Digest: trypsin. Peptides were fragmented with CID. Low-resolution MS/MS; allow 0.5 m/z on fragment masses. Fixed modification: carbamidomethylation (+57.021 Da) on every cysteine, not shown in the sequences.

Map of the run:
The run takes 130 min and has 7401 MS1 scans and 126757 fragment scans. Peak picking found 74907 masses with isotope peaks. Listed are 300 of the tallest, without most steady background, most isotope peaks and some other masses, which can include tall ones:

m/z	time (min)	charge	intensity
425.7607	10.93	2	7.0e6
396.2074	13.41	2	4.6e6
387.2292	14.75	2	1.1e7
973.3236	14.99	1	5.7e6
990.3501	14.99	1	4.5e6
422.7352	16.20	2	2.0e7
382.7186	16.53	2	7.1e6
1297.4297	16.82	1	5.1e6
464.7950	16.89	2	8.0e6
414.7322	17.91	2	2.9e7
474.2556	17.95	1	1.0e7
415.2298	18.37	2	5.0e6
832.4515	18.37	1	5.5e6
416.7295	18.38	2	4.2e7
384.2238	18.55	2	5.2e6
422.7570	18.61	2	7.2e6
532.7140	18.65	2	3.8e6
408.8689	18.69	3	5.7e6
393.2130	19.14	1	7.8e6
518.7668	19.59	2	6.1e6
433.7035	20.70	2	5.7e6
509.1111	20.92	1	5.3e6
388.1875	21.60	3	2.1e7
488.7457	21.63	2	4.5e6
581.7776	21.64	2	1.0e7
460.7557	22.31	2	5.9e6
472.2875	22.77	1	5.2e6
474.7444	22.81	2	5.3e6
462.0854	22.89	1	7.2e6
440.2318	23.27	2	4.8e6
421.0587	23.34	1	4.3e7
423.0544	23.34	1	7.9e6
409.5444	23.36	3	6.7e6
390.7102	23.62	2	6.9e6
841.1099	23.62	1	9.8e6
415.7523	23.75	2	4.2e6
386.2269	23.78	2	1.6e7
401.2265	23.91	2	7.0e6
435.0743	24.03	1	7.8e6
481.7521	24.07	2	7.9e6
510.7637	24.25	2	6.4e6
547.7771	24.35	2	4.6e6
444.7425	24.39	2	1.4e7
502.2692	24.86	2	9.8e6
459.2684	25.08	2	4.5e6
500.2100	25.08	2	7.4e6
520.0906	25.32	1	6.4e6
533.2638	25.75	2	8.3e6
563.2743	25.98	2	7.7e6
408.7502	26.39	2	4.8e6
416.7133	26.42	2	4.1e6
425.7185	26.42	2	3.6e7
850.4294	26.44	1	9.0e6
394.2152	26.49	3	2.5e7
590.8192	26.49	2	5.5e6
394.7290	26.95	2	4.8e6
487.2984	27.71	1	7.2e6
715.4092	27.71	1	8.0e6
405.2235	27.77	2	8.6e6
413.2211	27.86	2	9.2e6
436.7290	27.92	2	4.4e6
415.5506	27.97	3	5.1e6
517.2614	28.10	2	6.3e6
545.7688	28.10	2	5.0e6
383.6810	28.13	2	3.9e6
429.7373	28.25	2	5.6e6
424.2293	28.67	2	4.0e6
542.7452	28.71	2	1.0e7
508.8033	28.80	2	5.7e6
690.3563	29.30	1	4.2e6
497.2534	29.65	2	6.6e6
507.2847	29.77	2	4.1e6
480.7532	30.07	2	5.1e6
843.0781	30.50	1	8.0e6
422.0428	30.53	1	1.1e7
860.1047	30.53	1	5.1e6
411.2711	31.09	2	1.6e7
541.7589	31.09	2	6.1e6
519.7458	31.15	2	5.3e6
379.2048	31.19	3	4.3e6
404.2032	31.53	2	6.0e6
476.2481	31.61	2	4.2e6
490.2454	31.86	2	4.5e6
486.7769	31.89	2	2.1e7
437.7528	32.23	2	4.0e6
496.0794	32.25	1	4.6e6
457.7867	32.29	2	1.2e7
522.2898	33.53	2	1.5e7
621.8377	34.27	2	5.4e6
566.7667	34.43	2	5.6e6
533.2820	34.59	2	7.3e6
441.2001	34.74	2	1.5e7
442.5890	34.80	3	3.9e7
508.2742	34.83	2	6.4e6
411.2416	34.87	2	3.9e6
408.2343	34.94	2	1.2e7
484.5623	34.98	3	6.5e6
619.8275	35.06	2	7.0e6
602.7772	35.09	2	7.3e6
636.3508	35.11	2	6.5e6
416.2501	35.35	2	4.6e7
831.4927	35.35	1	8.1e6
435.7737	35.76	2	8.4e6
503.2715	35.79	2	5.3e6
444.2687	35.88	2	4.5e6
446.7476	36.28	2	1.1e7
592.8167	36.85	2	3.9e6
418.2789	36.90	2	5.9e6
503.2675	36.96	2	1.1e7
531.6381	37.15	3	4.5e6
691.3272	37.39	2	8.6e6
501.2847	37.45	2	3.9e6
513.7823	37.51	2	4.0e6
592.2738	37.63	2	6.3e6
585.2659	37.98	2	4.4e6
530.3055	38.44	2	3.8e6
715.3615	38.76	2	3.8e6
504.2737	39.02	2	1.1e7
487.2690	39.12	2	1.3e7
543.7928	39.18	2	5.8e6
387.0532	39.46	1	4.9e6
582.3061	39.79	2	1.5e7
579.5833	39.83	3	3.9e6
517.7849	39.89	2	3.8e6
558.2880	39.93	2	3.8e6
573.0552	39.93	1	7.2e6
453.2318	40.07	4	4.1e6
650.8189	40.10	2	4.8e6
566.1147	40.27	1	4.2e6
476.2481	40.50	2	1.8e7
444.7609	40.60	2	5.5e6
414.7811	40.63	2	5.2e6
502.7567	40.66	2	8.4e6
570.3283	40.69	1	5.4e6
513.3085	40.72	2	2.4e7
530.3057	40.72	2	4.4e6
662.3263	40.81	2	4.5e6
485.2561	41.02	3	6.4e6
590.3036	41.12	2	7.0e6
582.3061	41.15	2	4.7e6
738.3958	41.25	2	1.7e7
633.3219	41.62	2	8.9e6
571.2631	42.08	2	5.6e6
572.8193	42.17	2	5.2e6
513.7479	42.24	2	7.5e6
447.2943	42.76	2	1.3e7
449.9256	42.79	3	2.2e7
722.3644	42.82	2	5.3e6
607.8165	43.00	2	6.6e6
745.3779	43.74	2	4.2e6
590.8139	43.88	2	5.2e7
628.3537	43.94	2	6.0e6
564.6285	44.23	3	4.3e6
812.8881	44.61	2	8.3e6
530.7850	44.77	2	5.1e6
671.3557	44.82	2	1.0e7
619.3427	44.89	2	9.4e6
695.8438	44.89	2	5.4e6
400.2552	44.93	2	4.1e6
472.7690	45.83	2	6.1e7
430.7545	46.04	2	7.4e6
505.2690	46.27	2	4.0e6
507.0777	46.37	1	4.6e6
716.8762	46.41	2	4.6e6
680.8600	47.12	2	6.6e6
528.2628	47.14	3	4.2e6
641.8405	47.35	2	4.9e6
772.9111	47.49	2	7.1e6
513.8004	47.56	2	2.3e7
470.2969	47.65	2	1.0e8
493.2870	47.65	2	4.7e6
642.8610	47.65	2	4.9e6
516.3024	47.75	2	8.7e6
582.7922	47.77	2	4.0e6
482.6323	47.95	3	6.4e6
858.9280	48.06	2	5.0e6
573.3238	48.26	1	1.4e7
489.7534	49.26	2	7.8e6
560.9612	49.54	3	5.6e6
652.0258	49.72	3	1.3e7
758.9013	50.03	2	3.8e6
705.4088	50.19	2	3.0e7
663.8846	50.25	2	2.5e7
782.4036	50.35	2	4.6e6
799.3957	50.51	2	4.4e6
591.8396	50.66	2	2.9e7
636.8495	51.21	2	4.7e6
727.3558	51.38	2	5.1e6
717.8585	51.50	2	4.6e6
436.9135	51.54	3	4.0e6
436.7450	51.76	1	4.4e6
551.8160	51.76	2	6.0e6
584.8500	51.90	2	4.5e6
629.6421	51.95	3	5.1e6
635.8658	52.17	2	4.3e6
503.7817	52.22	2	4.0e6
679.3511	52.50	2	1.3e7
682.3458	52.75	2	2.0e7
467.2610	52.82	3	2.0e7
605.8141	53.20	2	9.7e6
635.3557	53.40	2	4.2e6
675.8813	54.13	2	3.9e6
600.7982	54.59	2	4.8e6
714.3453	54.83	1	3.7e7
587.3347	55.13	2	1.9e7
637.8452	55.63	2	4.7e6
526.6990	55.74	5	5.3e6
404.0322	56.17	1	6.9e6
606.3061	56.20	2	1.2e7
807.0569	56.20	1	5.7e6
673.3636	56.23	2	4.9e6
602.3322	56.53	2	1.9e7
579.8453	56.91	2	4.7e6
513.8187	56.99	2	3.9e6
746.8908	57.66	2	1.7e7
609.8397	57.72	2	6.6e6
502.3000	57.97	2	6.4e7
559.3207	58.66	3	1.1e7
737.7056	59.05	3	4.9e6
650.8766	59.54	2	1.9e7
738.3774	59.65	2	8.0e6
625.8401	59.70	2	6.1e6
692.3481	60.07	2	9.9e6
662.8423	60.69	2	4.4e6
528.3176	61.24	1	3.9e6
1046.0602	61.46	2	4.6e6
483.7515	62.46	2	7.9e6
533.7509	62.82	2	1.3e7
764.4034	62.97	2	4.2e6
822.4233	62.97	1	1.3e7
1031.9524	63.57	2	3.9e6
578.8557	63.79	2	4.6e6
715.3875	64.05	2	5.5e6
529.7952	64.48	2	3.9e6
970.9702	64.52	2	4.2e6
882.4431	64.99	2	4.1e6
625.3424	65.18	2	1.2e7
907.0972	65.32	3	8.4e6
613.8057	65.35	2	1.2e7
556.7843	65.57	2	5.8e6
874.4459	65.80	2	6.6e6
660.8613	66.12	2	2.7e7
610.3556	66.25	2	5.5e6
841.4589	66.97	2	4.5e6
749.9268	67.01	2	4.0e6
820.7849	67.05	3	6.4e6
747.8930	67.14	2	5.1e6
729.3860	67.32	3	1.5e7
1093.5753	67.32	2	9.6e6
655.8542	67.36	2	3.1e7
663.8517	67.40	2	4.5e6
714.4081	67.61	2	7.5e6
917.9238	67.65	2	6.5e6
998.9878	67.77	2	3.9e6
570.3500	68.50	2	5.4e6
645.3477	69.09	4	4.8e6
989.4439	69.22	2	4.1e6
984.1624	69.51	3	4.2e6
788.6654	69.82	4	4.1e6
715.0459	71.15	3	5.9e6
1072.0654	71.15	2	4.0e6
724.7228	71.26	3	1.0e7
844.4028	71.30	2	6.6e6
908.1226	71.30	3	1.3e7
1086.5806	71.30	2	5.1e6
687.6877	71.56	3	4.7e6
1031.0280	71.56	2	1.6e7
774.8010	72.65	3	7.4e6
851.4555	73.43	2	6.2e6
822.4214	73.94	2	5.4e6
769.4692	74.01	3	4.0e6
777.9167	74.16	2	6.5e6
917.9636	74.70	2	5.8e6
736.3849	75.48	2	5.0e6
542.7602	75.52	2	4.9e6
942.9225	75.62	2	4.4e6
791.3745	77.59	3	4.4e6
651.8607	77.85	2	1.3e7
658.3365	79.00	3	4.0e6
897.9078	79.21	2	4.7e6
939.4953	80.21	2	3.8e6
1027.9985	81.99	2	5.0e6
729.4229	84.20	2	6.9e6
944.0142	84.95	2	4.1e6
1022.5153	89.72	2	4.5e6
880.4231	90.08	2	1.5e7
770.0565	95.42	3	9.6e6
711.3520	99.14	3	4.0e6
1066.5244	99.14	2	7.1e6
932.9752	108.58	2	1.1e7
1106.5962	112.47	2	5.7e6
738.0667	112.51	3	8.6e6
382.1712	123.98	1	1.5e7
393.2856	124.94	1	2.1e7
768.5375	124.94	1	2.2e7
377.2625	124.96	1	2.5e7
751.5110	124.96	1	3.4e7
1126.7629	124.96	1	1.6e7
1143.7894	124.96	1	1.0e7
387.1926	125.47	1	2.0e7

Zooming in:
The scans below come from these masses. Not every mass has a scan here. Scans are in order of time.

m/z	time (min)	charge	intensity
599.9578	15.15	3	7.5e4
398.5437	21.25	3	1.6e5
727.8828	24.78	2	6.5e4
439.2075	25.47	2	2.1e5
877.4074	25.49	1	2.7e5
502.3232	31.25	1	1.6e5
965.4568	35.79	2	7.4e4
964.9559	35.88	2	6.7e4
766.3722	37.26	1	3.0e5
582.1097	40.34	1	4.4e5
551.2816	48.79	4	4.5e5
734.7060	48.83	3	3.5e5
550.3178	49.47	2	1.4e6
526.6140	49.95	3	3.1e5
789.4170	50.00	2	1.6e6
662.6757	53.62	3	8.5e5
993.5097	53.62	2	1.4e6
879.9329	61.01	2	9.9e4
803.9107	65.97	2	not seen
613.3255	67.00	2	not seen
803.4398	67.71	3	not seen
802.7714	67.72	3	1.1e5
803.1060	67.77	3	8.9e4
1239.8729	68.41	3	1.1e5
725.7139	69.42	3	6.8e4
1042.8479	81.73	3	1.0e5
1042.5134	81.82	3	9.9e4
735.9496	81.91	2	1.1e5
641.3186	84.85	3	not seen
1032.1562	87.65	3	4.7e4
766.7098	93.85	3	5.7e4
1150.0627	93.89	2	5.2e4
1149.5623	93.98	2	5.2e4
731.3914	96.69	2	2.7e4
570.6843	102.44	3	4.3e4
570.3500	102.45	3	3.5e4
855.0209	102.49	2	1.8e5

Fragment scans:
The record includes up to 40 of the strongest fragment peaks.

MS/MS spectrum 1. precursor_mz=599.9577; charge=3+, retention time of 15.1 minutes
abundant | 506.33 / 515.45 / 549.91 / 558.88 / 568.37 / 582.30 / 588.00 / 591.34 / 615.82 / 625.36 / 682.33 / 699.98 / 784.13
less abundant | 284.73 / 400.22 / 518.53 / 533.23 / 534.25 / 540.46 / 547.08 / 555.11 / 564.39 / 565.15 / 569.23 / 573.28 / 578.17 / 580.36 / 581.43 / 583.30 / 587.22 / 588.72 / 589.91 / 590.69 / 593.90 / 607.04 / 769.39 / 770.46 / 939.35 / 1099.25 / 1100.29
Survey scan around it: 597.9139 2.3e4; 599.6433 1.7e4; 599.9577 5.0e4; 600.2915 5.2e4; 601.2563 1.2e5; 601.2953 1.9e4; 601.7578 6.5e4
Hits:
1. RNPASGSGSGSASGGPAPAGR (90%)
Explained peaks:
- b13^2, 558.88
- b17^2, 699.98
- b15^2, 615.82
- y6, 568.37
- b12-18^2, 506.33
- b12^2, 515.45
- y8, 682.33
- y7, 625.36
- b19^2, 784.13
- b13-18^2, 549.91
- y9, 769.39
- y4, 400.22
- b14^2, 587.22
- y14^2 or b6-18, 565.15
- y6^2, 284.73
- y9 iso1, 770.46

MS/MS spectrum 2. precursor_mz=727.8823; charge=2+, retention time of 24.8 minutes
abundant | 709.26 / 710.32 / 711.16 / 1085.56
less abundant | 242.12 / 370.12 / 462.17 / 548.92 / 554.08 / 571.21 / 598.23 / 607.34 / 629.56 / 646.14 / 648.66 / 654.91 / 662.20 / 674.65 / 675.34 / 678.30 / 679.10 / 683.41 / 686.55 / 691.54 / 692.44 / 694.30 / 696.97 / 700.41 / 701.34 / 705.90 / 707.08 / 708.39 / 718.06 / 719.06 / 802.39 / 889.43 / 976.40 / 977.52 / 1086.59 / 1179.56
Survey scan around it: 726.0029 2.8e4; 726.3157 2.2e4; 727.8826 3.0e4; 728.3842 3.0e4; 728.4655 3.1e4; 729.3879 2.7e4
Hits:
1. LQQPVSGNQQVEK (99%)
Explained peaks:
- y10, 1085.56
- b7, 710.32
- b7 iso1, 711.16
- y10 iso1, 1086.59
- y11^2, 607.34
- y8, 889.43
- precursor-18^2, 719.06
- b11, 1179.56
- b3, 370.12
- b2, 242.12
- y7, 802.39

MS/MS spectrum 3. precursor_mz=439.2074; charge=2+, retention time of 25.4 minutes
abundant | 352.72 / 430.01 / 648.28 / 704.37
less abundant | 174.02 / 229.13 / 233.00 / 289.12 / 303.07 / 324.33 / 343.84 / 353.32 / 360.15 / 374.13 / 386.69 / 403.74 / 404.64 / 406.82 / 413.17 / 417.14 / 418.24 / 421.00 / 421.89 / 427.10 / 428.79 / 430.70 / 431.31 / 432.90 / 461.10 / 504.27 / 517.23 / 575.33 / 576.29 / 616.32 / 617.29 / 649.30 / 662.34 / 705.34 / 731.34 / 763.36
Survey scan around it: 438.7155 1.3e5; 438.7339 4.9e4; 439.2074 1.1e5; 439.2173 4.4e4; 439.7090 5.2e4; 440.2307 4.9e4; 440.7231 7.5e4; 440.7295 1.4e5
Hits:
1. [+42.0106]-MEASGAAAK (99%)
Explained peaks:
- precursor-18^2, 430.01
- y8^2, 352.72
- y8, 704.37
- y7, 575.33
- y6, 504.27
- y5, 417.14
- b3, 374.13
- b4, 461.10
- b1, 174.02
- y3, 289.12
- b2, 303.07
- y4, 360.15
- b8, 731.34
- y7 iso1, 576.29
- y8 iso1, 705.34

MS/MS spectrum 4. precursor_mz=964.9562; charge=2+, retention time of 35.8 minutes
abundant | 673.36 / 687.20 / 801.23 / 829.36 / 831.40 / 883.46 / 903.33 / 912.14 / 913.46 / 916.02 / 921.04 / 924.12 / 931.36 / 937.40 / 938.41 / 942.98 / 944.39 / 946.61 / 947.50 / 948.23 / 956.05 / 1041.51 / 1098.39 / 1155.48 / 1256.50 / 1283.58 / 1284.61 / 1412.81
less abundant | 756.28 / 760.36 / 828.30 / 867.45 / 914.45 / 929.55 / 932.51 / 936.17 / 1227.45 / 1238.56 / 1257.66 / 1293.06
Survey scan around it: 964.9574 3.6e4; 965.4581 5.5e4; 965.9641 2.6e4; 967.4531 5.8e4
Hits:
1. SSVSGVEGAGGPDGVGAGAGAGGR (90%)
Explained peaks:
- y9, 673.36
- y15, 1155.48
- y17, 1283.58
- y11, 829.36
- y12, 944.39
- y13, 1041.51
- y14, 1098.39
- precursor-18^2, 956.05
- y17 iso1, 1284.61
- b15, 1256.50
- b10, 831.40
- b9-18, 756.28
- b15-18, 1238.56
- b15 iso1, 1257.66
- y21^2, 828.30

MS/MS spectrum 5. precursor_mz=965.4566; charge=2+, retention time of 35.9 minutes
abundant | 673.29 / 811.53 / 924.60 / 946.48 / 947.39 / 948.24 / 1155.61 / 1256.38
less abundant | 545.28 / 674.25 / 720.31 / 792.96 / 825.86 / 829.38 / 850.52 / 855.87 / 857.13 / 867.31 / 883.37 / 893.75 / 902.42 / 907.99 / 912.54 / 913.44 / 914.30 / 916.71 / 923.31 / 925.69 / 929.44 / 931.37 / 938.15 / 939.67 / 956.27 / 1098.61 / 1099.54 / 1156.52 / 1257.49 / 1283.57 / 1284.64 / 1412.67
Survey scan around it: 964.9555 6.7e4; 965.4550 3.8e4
Hits:
1. SSVSGVEGAGGPDGVGAGAGAGGR at M+1 (90%)
Explained peaks:
- y11-18, 811.53
- b15, 1256.38
- y15, 1155.61
- y9, 673.29
- y11, 829.38
- y15 iso1, 1156.52
- y18, 1412.67
- y7, 545.28
- y14, 1098.61
- y9 iso1, 674.25
- b15 iso1, 1257.49
- y17, 1283.57
- precursor-18^2, 956.27

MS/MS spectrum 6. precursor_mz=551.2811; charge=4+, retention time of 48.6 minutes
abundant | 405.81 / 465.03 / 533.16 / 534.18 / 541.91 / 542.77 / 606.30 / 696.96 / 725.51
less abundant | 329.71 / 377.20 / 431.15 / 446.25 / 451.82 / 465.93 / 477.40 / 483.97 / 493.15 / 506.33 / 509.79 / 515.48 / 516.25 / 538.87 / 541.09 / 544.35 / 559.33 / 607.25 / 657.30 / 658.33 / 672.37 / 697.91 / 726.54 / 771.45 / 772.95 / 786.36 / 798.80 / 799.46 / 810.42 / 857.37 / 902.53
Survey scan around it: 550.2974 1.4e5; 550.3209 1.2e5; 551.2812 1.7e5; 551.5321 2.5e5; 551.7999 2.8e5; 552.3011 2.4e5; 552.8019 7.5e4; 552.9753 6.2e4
Hits:
1. HLNAGIFGPGADGHSLPAEVSR (90%)
Explained peaks:
- y14^2, 696.96
- y16^3, 533.16
- b8^2, 405.81
- y14^3, 465.03
- y15^2, 725.51
- b6, 606.30
- b16^2, 772.95
- y6, 658.33
- y6^2, 329.71
- b7^2, 377.20
- y16^2, 798.80
- y5-17, 544.35
- b5, 493.15
- b8, 810.42
- y7, 771.45
- b6 iso1, 607.25
- b18^2, 857.37

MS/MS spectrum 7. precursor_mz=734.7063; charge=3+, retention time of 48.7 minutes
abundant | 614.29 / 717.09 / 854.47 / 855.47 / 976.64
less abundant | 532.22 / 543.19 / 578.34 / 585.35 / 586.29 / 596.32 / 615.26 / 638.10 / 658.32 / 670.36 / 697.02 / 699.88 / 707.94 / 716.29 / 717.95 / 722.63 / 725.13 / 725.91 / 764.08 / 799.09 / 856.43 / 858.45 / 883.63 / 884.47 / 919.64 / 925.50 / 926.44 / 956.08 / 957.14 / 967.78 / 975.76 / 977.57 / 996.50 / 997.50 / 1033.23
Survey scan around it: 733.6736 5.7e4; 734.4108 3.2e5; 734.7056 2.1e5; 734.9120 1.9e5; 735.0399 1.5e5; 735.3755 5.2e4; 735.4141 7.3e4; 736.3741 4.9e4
Same neutral mass as scan 6, in a different charge state and at about the same time. The peaks in common include scan 6's y6, y14^2 and y16^2.
Hits:
1. HLNAGIFGPGADGHSLPAEVSR (99%)
Explained peaks:
- y20^2, 976.64
- y6, 658.32
- y16^2, 799.09
- y19^2, 919.64
- b16-18^2, 764.08
- y14^2, 697.02
- y8, 858.45
- b15^2 or y15-18^2, 716.29
- y5-18, 543.19
- y21^2, 1033.23

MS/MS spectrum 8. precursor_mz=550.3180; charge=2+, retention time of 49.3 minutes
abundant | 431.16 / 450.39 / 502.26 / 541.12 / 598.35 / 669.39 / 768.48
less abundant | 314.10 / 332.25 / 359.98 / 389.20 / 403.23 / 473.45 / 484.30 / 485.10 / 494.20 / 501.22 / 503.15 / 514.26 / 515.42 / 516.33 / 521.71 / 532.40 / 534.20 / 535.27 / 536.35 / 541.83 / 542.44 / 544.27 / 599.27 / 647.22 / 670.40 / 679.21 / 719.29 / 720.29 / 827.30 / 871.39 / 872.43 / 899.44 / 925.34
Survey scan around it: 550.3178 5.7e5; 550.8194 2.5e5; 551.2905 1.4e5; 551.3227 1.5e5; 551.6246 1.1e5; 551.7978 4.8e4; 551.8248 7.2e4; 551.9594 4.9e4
Hits:
1. ISMVAPNLVR (99%)
Explained peaks:
- y5, 598.35
- y6, 669.39
- y8^2, 450.39
- precursor-18^2, 541.12
- b5, 502.26
- y7, 768.48
- b4, 431.16
- y6 iso1, 670.40
- a4, 403.23
- y4, 501.22
- y8, 899.44
- b9, 925.34
- b3-18, 314.10
- b5 iso1, 503.15
- b5-18 or y4-17, 484.30
- b3, 332.25

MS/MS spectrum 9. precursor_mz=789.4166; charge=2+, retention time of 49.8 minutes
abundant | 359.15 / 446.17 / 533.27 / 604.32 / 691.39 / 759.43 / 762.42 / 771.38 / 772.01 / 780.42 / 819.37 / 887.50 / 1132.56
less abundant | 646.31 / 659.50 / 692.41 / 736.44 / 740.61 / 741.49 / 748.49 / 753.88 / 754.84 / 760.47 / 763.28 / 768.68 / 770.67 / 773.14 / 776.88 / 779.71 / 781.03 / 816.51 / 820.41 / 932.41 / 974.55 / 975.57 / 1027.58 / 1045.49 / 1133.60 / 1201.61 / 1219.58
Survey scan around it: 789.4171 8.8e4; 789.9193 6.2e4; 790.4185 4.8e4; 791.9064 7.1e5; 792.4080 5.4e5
Hits:
1. FIQVSALGASASSPSR (99%)
Explained peaks:
- b12, 1132.56
- y4, 446.17
- y9, 819.37
- b7, 759.43
- y7, 691.39
- b9, 887.50
- y8, 762.42
- precursor-18^2, 780.42
- y6, 604.32
- y5, 533.27
- y3, 359.15
- b11-18, 1027.58
- y10, 932.41
- b12 iso1, 1133.60
- b10, 974.55
- y8 iso1, 763.28
- b13-18, 1201.61
- y9 iso1, 820.41
- b7 iso1, 760.47
- y14^2, 659.50
- b8, 816.51
- b13, 1219.58
- b11, 1045.49
- b6, 646.31
- b10 iso1, 975.57
- y7 iso1, 692.41

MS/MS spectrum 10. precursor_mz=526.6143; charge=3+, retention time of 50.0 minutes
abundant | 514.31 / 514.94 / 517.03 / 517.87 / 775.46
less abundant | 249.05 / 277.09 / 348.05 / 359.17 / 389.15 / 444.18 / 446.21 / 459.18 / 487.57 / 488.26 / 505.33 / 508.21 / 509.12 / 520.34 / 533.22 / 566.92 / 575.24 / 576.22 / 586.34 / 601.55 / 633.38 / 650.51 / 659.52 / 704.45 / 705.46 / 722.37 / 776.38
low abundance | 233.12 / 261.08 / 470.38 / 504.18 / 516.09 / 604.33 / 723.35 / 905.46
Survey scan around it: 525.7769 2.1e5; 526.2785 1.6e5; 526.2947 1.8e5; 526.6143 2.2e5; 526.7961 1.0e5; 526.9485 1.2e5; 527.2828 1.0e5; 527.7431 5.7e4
Same neutral mass as scan 9, at another charge and at about the same time. Shared peaks include scan 9's y3, y4, y5, y6 and y14^2.
Hits:
1. FIQVSALGASASSPSR (99%)
Explained peaks:
- b11-18^2, 514.31
- b12^2, 566.92
- y4, 446.21
- y5, 533.22
- b5, 575.24
- b13-18^2, 601.55
- y14^2, 659.52
- y3, 359.17
- b10^2, 487.57
- b3, 389.15
- b5 iso1, 576.22
- b4, 488.26
- b9^2, 444.18
- b2, 261.08
- a2, 233.12
- b4-18, 470.38
- y6, 604.33

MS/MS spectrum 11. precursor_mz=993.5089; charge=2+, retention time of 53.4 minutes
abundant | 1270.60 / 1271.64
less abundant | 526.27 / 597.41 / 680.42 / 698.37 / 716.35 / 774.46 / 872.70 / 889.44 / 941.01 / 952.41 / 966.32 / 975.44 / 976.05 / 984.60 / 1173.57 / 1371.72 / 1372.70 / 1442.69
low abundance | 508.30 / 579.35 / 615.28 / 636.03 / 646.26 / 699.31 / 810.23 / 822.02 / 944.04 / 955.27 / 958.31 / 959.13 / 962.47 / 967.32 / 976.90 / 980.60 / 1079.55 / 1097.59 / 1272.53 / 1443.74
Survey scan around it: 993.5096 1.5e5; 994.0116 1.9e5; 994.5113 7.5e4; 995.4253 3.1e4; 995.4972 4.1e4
Hits:
1. ELTSLATPGQVDQTQLER (99%)
Explained peaks:
- y11, 1270.60
- y11 iso1, 1271.64
- y12, 1371.72
- b7-18, 698.37
- y13, 1442.69
- y7, 889.44
- b7, 716.35
- y12 iso1, 1372.70
- precursor-18^2, 984.60
- b6-18, 597.41
- y10, 1173.57
- y6, 774.46
- b5-18, 526.27
- y13 iso1, 1443.74
- y15^2, 822.02
- b11-18, 1079.55
- b6, 615.28
- y5, 646.26
- b11, 1097.59
- y11^2, 636.03
- b10-18, 980.60

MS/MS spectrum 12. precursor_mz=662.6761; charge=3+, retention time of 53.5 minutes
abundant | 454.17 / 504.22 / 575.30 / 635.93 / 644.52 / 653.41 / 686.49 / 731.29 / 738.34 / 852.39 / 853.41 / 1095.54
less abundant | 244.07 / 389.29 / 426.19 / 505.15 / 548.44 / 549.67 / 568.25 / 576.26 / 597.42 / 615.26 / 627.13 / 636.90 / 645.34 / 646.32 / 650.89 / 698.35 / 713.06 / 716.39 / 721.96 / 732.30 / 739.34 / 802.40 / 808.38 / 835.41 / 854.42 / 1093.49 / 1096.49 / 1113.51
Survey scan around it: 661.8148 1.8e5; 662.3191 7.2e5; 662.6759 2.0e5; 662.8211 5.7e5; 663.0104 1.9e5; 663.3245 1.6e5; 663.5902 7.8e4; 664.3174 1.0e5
The same neutral mass as scan 11, in a different charge state and at about the same time. Recurring here: that scan's b6, b7 and y11^2.
Hits:
1. ELTSLATPGQVDQTQLER (60%)
Explained peaks:
- y11^2, 635.93
- y12^2, 686.49
- b6, 615.26
- b7-18, 698.35
- b7, 716.39
- b6-18, 597.42

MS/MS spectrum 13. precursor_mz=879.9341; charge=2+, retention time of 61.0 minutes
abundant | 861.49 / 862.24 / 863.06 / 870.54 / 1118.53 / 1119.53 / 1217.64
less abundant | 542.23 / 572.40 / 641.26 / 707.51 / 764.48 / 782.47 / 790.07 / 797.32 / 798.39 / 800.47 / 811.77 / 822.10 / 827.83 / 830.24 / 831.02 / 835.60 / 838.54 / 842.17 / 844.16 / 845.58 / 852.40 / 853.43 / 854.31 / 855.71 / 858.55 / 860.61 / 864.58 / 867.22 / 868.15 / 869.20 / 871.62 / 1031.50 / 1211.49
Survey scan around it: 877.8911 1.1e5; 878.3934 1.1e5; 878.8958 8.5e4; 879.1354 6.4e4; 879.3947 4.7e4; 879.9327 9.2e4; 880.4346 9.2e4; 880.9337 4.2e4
Hits:
1. ACGGPVVSCADIAALAAR (99%)
Explained peaks:
- y11, 1118.53
- precursor-18^2, 870.54
- y12, 1217.64
- y11 iso1, 1119.53
- b7, 641.26
- y8, 800.47
- y14^2, 707.51
- y16^2, 764.48
- y10, 1031.50
- b6, 542.23
- y6, 572.40
- y8-18, 782.47

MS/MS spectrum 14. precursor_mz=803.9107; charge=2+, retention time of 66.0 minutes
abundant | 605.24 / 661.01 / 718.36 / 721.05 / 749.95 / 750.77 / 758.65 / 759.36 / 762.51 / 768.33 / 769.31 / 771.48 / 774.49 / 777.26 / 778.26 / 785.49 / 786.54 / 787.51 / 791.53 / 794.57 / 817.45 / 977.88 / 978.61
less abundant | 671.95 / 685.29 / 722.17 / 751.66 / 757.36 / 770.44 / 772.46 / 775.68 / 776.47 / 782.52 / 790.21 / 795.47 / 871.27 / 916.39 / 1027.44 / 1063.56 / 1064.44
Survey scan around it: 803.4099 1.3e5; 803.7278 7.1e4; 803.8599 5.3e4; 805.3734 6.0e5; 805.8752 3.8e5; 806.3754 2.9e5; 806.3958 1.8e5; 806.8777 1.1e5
Hits:
1. LNEVSFVVLDEADR at M+1 (85%)
Explained peaks:
- y5, 605.24
- y6, 718.36
- precursor-18^2, 794.57
- y7, 817.45
- y9, 1063.56
- y8, 916.39
- y9 iso1, 1064.44

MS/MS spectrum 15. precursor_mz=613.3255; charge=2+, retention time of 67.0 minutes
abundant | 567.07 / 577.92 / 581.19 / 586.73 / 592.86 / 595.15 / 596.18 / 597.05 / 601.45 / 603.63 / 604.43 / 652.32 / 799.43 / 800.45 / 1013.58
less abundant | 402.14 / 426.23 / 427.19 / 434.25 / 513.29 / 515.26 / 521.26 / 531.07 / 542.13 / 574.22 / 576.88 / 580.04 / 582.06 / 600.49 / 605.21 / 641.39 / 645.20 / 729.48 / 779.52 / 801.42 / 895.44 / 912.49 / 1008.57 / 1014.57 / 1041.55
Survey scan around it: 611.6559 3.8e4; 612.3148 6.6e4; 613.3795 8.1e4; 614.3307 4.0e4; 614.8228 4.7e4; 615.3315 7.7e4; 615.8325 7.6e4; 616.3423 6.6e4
Hits:
1. AIELFAFDTAK (99%)
Explained peaks:
- precursor-18^2, 604.43
- y7, 799.43
- y10^2, 577.92
- y5, 581.19
- y6, 652.32
- y9, 1041.55
- b5, 574.22
- b9, 1008.57
- y4, 434.25
- y8, 912.49
- y9^2, 521.26
- y8-17, 895.44
- y5 iso1, 582.06

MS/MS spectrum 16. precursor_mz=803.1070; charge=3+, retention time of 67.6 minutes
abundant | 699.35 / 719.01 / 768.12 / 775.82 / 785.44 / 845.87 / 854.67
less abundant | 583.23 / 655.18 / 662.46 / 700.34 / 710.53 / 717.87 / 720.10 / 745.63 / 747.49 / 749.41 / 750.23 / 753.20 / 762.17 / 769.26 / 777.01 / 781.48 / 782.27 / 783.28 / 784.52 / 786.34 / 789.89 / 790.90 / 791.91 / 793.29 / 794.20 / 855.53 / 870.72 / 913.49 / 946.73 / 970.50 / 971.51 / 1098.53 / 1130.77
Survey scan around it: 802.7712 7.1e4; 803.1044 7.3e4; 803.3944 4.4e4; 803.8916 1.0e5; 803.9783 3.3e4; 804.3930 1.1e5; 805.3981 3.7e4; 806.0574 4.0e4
Hits:
1. GAATYVLHTALGPALGLTPSPEAAK at M+1 (90%)
Explained peaks:
- b18^2, 854.67
- y7, 699.35
- b15^2, 719.01
- y10, 970.50
- y7 iso1, 700.34
- b14^2, 662.46
- y14^2, 655.18
- y10 iso1, 971.51
- y9, 913.49
- b24^2 or y23-18^2, 1130.77
- b11, 1098.53
- b20^2, 946.73

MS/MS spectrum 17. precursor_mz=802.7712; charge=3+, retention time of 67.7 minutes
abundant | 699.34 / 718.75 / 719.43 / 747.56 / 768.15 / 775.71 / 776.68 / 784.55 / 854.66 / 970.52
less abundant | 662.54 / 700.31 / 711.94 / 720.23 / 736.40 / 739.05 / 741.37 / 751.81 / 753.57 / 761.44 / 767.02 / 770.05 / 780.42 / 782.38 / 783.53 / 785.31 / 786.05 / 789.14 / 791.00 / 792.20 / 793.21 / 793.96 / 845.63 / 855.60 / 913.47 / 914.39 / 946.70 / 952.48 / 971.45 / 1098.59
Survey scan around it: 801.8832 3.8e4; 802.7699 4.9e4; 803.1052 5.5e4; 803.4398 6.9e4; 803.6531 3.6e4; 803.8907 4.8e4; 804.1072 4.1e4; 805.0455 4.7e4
Hits:
1. GAATYVLHTALGPALGLTPSPEAAK (90%)
Explained peaks:
- b18^2, 854.66
- y7, 699.34
- b15^2, 718.75
- b16^2, 747.56
- y10, 970.52
- y7 iso1, 700.31
- b14^2, 662.54
- b18-18^2, 845.63
- y10-18, 952.48
- y9, 913.47
- y8-18, 782.38
- y10 iso1, 971.45
- b20^2, 946.70
- b11, 1098.59

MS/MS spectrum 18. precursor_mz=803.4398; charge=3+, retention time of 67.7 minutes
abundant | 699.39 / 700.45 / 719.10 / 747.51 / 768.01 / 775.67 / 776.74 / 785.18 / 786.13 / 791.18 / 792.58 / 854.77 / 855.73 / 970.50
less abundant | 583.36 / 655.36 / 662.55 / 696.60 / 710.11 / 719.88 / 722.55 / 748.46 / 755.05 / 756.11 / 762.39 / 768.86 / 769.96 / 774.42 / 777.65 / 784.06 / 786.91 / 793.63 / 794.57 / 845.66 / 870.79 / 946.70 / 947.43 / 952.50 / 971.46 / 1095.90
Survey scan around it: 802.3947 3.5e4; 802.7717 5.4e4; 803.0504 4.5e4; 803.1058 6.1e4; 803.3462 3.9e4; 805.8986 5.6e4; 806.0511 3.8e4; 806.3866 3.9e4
Hits:
1. GAATYVLHTALGPALGLTPSPEAAK at M+2 (40%)
Explained peaks:
- b18^2, 854.77
- b15^2, 719.10
- y7, 699.39
- y7 iso1, 700.45
- y10, 970.50
- b18-18^2, 845.66
- y14^2, 655.36
- y24^3, 784.06
- b14^2, 662.55
- y10-18, 952.50
- b20^2, 946.70
- b15-18^2, 710.11

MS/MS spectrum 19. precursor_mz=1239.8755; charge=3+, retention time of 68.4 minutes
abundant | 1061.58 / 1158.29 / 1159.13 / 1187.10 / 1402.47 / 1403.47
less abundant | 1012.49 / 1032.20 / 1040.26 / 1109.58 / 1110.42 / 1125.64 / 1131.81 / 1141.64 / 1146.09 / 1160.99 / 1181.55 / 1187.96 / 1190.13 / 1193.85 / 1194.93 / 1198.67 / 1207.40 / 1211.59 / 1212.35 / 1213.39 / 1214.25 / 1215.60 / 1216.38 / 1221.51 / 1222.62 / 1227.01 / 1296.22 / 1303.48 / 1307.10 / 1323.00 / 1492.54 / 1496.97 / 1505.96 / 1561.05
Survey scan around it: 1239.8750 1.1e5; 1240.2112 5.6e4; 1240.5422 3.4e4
Hits:
1. SAAHDDDDDYEPAPPPPPPAGDEEGDDPINVVFAGK at M+1 (55%)
Explained peaks:
- y23^2, 1158.29
- b13, 1402.47
- b13 iso1, 1403.47
- y34^3, 1187.10
- y20^2, 1012.49
- b29^2, 1492.54
- y22^2, 1109.58
- y30^2, 1561.05
- a12, 1303.48
- y24^2, 1193.85
- y26^2, 1307.10

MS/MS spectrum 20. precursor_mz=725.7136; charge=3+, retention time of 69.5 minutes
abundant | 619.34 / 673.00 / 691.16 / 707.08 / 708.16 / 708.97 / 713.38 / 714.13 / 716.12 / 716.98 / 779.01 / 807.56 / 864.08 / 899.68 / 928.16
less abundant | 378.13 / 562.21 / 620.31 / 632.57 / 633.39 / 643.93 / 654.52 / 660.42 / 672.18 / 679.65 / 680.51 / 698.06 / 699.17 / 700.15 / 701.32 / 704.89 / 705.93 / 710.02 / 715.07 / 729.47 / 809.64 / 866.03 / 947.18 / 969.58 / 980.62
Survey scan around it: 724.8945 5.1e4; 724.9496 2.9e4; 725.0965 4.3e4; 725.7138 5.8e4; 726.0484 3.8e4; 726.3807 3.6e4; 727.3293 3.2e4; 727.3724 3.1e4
Hits:
1. QVVQSPDNDIVYVVGIAGSSK (90%)
Explained peaks:
- b17^2, 899.68
- b14^2, 779.01
- b16^2, 864.08
- b15^2, 807.56
- b18^2, 928.16
- y7, 619.34
- y13^2, 654.52
- y4, 378.13
- y6, 562.21
- b13^2, 729.47
- y7 iso1, 620.31
- y10, 980.62

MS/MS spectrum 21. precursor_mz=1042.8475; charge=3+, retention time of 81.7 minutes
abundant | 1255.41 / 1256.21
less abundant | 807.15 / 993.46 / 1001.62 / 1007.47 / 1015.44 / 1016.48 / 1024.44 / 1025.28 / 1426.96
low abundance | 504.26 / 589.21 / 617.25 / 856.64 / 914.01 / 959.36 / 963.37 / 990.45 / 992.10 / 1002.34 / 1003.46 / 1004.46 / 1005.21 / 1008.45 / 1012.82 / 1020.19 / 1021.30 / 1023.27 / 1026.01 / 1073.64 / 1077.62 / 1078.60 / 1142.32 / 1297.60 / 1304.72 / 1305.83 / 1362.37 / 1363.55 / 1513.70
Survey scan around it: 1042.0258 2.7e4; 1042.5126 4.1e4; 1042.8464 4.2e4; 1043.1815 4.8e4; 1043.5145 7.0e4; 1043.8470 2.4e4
Hits:
1. ICEDVPEELDVDVPGLSERPINVFMPR at M+1 (90%)
Explained peaks:
- y22^2, 1255.41
- y14^2, 807.15
- y25^2, 1426.96
- b5, 617.25
- y18^2, 1021.30
- y15^2, 856.64
- y16^2, 914.01
- b13, 1513.70
- y20^2, 1142.32
- y23^2, 1304.72

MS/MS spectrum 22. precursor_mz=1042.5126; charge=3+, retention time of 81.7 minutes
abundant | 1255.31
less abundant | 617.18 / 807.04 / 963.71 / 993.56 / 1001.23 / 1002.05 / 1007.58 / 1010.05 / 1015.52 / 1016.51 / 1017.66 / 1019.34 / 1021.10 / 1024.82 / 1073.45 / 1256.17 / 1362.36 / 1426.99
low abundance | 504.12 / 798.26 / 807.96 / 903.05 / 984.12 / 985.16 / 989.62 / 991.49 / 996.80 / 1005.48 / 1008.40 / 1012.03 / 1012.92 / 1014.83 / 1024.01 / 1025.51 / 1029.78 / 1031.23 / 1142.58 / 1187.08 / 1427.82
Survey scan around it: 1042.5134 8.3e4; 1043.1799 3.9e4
Hits:
1. ICEDVPEELDVDVPGLSERPINVFMPR (90%)
Explained peaks:
- y22^2, 1255.31
- y18^2, 1021.10
- y14^2, 807.04
- y25^2, 1426.99
- b5, 617.18
- y17^2, 963.71

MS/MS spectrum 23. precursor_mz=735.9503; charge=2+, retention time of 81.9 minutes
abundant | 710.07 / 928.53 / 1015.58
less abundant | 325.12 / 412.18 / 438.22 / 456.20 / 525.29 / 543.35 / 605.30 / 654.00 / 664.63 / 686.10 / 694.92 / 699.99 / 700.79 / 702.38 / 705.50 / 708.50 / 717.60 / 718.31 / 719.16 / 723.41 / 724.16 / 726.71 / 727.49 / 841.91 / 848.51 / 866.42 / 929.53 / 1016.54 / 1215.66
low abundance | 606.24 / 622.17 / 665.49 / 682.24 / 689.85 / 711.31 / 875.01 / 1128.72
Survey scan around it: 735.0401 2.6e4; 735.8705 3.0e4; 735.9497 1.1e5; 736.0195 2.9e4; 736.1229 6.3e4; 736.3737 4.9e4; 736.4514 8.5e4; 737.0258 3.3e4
Hits:
1. AALSISPILPLFTK (99%)
Explained peaks:
- y9, 1015.58
- y8, 928.53
- y5, 605.30
- y9 iso1, 1016.54
- y6, 718.31
- precursor-18^2, 726.71
- y8 iso1, 929.53
- b5-18, 438.22
- b4-18, 325.12
- b6, 543.35
- b6-18, 525.29
- b9-18, 848.51
- b9, 866.42
- y6 iso1, 719.16
- b5, 456.20
- y11, 1215.66
- y5 iso1, 606.24
- b7-18, 622.17
- y10, 1128.72

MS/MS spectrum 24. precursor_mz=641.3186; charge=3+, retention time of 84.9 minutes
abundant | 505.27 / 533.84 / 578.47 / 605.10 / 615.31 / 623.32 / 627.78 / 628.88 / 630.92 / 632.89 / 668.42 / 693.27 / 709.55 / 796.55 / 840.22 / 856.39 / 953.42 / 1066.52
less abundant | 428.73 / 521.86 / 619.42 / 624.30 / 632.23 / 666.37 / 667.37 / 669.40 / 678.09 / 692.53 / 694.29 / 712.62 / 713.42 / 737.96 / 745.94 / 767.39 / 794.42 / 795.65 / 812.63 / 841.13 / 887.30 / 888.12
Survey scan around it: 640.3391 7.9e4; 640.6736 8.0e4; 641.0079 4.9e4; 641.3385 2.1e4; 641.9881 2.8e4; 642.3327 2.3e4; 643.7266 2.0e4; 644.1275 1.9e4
Hits:
1. IEGPAAWDILYNFEQR (90%)
Explained peaks:
- y6, 856.39
- y14^2 or b8, 840.22
- y5, 693.27
- b9, 953.42
- b11^2, 615.31
- b10^2, 533.84
- b10, 1066.52
- b13^2, 745.94
- y6^2, 428.73
- y10^2, 692.53
- y5 iso1, 694.29

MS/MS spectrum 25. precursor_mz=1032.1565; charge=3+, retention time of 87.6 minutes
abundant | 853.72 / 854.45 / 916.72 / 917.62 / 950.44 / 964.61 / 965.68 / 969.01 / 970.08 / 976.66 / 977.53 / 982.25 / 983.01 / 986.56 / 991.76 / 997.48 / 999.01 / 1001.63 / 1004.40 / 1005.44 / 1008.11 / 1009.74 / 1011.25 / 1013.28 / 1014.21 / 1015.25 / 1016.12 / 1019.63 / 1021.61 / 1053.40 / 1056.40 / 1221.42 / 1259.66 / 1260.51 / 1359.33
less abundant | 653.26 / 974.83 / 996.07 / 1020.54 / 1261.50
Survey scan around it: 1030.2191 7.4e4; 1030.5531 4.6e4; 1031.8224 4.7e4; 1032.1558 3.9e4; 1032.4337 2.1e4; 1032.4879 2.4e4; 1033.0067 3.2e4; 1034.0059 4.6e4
Hits:
1. KIEDTIDGAITWLDNNQLAEAEEFDDK at M+1 (90%)
Explained peaks:
- b10 or b19^2, 1056.40
- y9, 1053.40
- y17^2, 1019.63
- y8, 982.25
- b22^2, 1221.42
- y16^2, 969.01
- b17^2, 964.61
- b24^2, 1359.33
- y5, 653.26

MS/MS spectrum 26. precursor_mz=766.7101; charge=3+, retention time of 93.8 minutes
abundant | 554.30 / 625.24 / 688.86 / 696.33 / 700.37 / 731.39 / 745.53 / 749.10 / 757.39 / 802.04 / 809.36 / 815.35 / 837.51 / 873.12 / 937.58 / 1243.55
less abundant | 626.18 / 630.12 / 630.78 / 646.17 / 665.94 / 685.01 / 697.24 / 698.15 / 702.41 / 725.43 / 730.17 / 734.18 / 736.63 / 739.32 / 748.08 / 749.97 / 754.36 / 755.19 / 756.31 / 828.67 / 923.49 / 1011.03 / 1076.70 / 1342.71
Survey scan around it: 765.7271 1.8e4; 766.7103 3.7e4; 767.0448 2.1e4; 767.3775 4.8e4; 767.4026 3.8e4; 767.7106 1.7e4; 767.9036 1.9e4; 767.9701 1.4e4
Hits:
1. SQDSEVGDGTTTVVLLAAEFMK (60%)
Explained peaks:
- b15^2, 745.53
- b17^2, 837.51
- b16^2, 802.04
- y6, 696.33
- b14^2, 688.86
- y5, 625.24
- b18^2, 873.12
- y4, 554.30
- y7, 809.36
- b19^2, 937.58
- b20^2, 1011.03
- y5 iso1, 626.18
- y6 iso1, 697.24
- b21^2, 1076.70
- b6, 646.17
- b17-18^2, 828.67

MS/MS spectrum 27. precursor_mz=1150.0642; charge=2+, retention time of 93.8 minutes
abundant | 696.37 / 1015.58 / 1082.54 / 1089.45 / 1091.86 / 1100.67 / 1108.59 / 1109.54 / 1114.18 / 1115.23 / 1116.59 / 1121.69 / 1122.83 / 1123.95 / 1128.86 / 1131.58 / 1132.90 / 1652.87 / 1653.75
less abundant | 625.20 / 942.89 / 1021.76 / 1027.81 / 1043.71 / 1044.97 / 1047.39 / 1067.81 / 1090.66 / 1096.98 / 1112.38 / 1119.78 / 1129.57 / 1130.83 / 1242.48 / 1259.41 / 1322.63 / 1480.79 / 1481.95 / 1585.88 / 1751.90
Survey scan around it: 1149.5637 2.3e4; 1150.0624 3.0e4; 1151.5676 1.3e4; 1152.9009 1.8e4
Hits:
1. SQDSEVGDGTTTVVLLAAEFMK at M+1 (85%)
Explained peaks:
- y16, 1652.87
- y6, 696.37
- y5, 625.20
- y12, 1322.63
- y17, 1751.90
- b13-18, 1259.41
- y9, 1021.76
- y21-18^2, 1096.98
- b16-17, 1585.88
- y14 iso1, 1481.95
- y14, 1480.79

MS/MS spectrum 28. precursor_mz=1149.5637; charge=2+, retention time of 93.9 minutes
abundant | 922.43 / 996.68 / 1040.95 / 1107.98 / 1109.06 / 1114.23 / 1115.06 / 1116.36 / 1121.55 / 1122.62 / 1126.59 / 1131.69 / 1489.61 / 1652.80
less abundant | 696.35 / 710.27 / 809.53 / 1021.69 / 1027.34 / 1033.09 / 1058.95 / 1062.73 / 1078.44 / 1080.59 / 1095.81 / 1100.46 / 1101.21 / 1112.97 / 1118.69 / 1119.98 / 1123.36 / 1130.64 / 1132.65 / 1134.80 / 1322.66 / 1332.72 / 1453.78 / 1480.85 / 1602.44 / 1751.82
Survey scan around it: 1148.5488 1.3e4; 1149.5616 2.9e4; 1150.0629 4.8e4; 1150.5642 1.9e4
Hits:
1. SQDSEVGDGTTTVVLLAAEFMK (90%)
Explained peaks:
- y16, 1652.80
- y8, 922.43
- b15, 1489.61
- y20-18^2, 1033.09
- y14, 1480.85
- y17, 1751.82
- y12, 1322.66
- y6, 696.35
- y7, 809.53
- y9, 1021.69

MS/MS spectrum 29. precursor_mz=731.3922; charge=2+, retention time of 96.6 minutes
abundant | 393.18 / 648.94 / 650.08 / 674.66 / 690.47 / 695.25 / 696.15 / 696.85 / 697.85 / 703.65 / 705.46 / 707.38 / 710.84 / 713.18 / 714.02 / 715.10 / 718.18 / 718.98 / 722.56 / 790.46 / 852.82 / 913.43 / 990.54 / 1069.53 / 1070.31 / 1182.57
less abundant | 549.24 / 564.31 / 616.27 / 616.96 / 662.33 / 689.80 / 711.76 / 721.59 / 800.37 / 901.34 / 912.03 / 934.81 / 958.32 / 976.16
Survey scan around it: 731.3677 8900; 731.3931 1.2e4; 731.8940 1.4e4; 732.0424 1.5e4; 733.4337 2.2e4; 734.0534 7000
Hits:
1. GPSMVTGGLIGVLGGF (65%)
Explained peaks:
- precursor-18^2, 722.56
- b12, 1069.53
- b13, 1182.57
- b10, 913.43
- y11, 990.54
- y4, 393.18
- y7, 662.33
- b9, 800.37
- y6, 549.24

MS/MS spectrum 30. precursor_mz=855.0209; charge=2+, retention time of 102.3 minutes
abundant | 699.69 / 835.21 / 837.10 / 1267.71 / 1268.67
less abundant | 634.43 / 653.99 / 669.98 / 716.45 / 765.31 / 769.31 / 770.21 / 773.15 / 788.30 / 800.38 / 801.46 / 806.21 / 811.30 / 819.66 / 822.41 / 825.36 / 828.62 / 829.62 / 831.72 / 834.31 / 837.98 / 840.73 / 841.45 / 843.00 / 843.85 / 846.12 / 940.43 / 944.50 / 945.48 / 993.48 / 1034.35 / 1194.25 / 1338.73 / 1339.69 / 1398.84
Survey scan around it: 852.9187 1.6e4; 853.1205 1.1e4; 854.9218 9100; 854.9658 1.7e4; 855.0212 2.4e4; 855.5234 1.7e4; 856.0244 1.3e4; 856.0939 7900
Hits:
1. SALVAPLLDLPLAFLR (90%)
Explained peaks:
- y11, 1267.71
- y11 iso1, 1268.67
- y8, 944.50
- y12, 1338.73
- y12^2, 669.98
- b8, 765.31
- precursor-18^2, 846.12
- y6, 716.45
- b7-18 or y11^2, 634.43
- b10, 993.48
- y12 iso1, 1339.69
- y8 iso1, 945.48

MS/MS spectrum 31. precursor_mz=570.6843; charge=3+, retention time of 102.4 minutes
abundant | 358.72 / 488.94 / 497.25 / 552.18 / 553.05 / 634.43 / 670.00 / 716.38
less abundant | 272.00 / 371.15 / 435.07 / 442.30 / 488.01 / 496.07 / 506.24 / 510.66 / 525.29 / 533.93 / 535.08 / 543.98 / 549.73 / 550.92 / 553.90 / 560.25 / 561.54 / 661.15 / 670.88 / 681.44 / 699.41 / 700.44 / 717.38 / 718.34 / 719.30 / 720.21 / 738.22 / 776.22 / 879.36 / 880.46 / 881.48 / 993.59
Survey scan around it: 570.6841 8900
Hits:
1. SALVAPLLDLPLAFLR at M+1 (99%)
Explained peaks:
- y6, 716.38
- y6^2, 358.72
- y12^2, 670.00
- y11^2, 634.43
- b10^2, 497.25
- y6 iso1, 717.38
- b9, 880.46
- y14^2, 776.22
- y6-17, 699.41
- b4, 371.15
- b5, 442.30
- y13^2, 719.30
- b3, 272.00
- b10, 993.59
- y4, 506.24
- b9 iso1, 881.48

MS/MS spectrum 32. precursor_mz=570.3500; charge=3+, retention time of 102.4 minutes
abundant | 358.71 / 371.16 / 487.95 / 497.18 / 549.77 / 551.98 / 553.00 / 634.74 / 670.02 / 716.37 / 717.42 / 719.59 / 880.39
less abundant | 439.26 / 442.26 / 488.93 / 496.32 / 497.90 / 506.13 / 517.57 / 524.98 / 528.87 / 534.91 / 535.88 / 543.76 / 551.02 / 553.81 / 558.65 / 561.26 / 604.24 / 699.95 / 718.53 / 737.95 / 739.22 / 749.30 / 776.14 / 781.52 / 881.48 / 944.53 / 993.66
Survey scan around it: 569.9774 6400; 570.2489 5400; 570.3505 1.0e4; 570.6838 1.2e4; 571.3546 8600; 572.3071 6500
The same neutral mass as scan 30, in a different charge state and at about the same time. Shared peaks include scan 30's b10, y6, y8 and y12^2.
Hits:
1. SALVAPLLDLPLAFLR (99%)
Explained peaks:
- y6, 716.37
- y6^2, 358.71
- b9, 880.39
- y12^2, 670.02
- y13^2, 719.59
- b10^2, 497.18
- y11^2, 634.74
- b4, 371.16
- b10, 993.66
- y14^2, 776.14
- b9 iso1, 881.48
- y8, 944.53
- b5, 442.26
- y4, 506.13

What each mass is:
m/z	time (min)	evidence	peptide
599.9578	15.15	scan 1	RNPASGSGSGSASGGPAPAGR
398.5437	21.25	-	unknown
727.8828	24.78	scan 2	LQQPVSGNQQVEK
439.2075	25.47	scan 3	[+42.0106]-MEASGAAAK
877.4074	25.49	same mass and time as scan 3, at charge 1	[+42.0106]-MEASGAAAK
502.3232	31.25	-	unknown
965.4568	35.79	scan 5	SSVSGVEGAGGPDGVGAGAGAGGR at M+1
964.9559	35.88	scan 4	SSVSGVEGAGGPDGVGAGAGAGGR
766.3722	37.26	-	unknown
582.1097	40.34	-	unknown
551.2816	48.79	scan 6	HLNAGIFGPGADGHSLPAEVSR
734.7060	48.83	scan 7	HLNAGIFGPGADGHSLPAEVSR
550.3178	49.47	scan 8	ISMVAPNLVR
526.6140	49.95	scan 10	FIQVSALGASASSPSR
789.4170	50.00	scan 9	FIQVSALGASASSPSR
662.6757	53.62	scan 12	ELTSLATPGQVDQTQLER (uncertain)
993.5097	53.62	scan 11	ELTSLATPGQVDQTQLER
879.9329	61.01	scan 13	ACGGPVVSCADIAALAAR
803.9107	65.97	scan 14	LNEVSFVVLDEADR at M+1
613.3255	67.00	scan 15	AIELFAFDTAK
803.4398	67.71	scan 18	GAATYVLHTALGPALGLTPSPEAAK at M+2 (only a guess)
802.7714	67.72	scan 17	GAATYVLHTALGPALGLTPSPEAAK
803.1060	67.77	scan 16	GAATYVLHTALGPALGLTPSPEAAK at M+1
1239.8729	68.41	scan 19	SAAHDDDDDYEPAPPPPPPAGDEEGDDPINVVFAGK at M+1 (uncertain)
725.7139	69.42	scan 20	QVVQSPDNDIVYVVGIAGSSK
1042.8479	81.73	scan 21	ICEDVPEELDVDVPGLSERPINVFMPR at M+1
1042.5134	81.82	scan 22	ICEDVPEELDVDVPGLSERPINVFMPR
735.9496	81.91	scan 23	AALSISPILPLFTK
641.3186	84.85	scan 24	IEGPAAWDILYNFEQR
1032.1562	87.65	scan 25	KIEDTIDGAITWLDNNQLAEAEEFDDK at M+1
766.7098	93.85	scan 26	SQDSEVGDGTTTVVLLAAEFMK (uncertain)
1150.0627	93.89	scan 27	SQDSEVGDGTTTVVLLAAEFMK at M+1
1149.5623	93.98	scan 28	SQDSEVGDGTTTVVLLAAEFMK
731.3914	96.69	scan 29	GPSMVTGGLIGVLGGF (uncertain)
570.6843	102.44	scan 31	SALVAPLLDLPLAFLR at M+1
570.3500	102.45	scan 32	SALVAPLLDLPLAFLR
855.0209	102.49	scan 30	SALVAPLLDLPLAFLR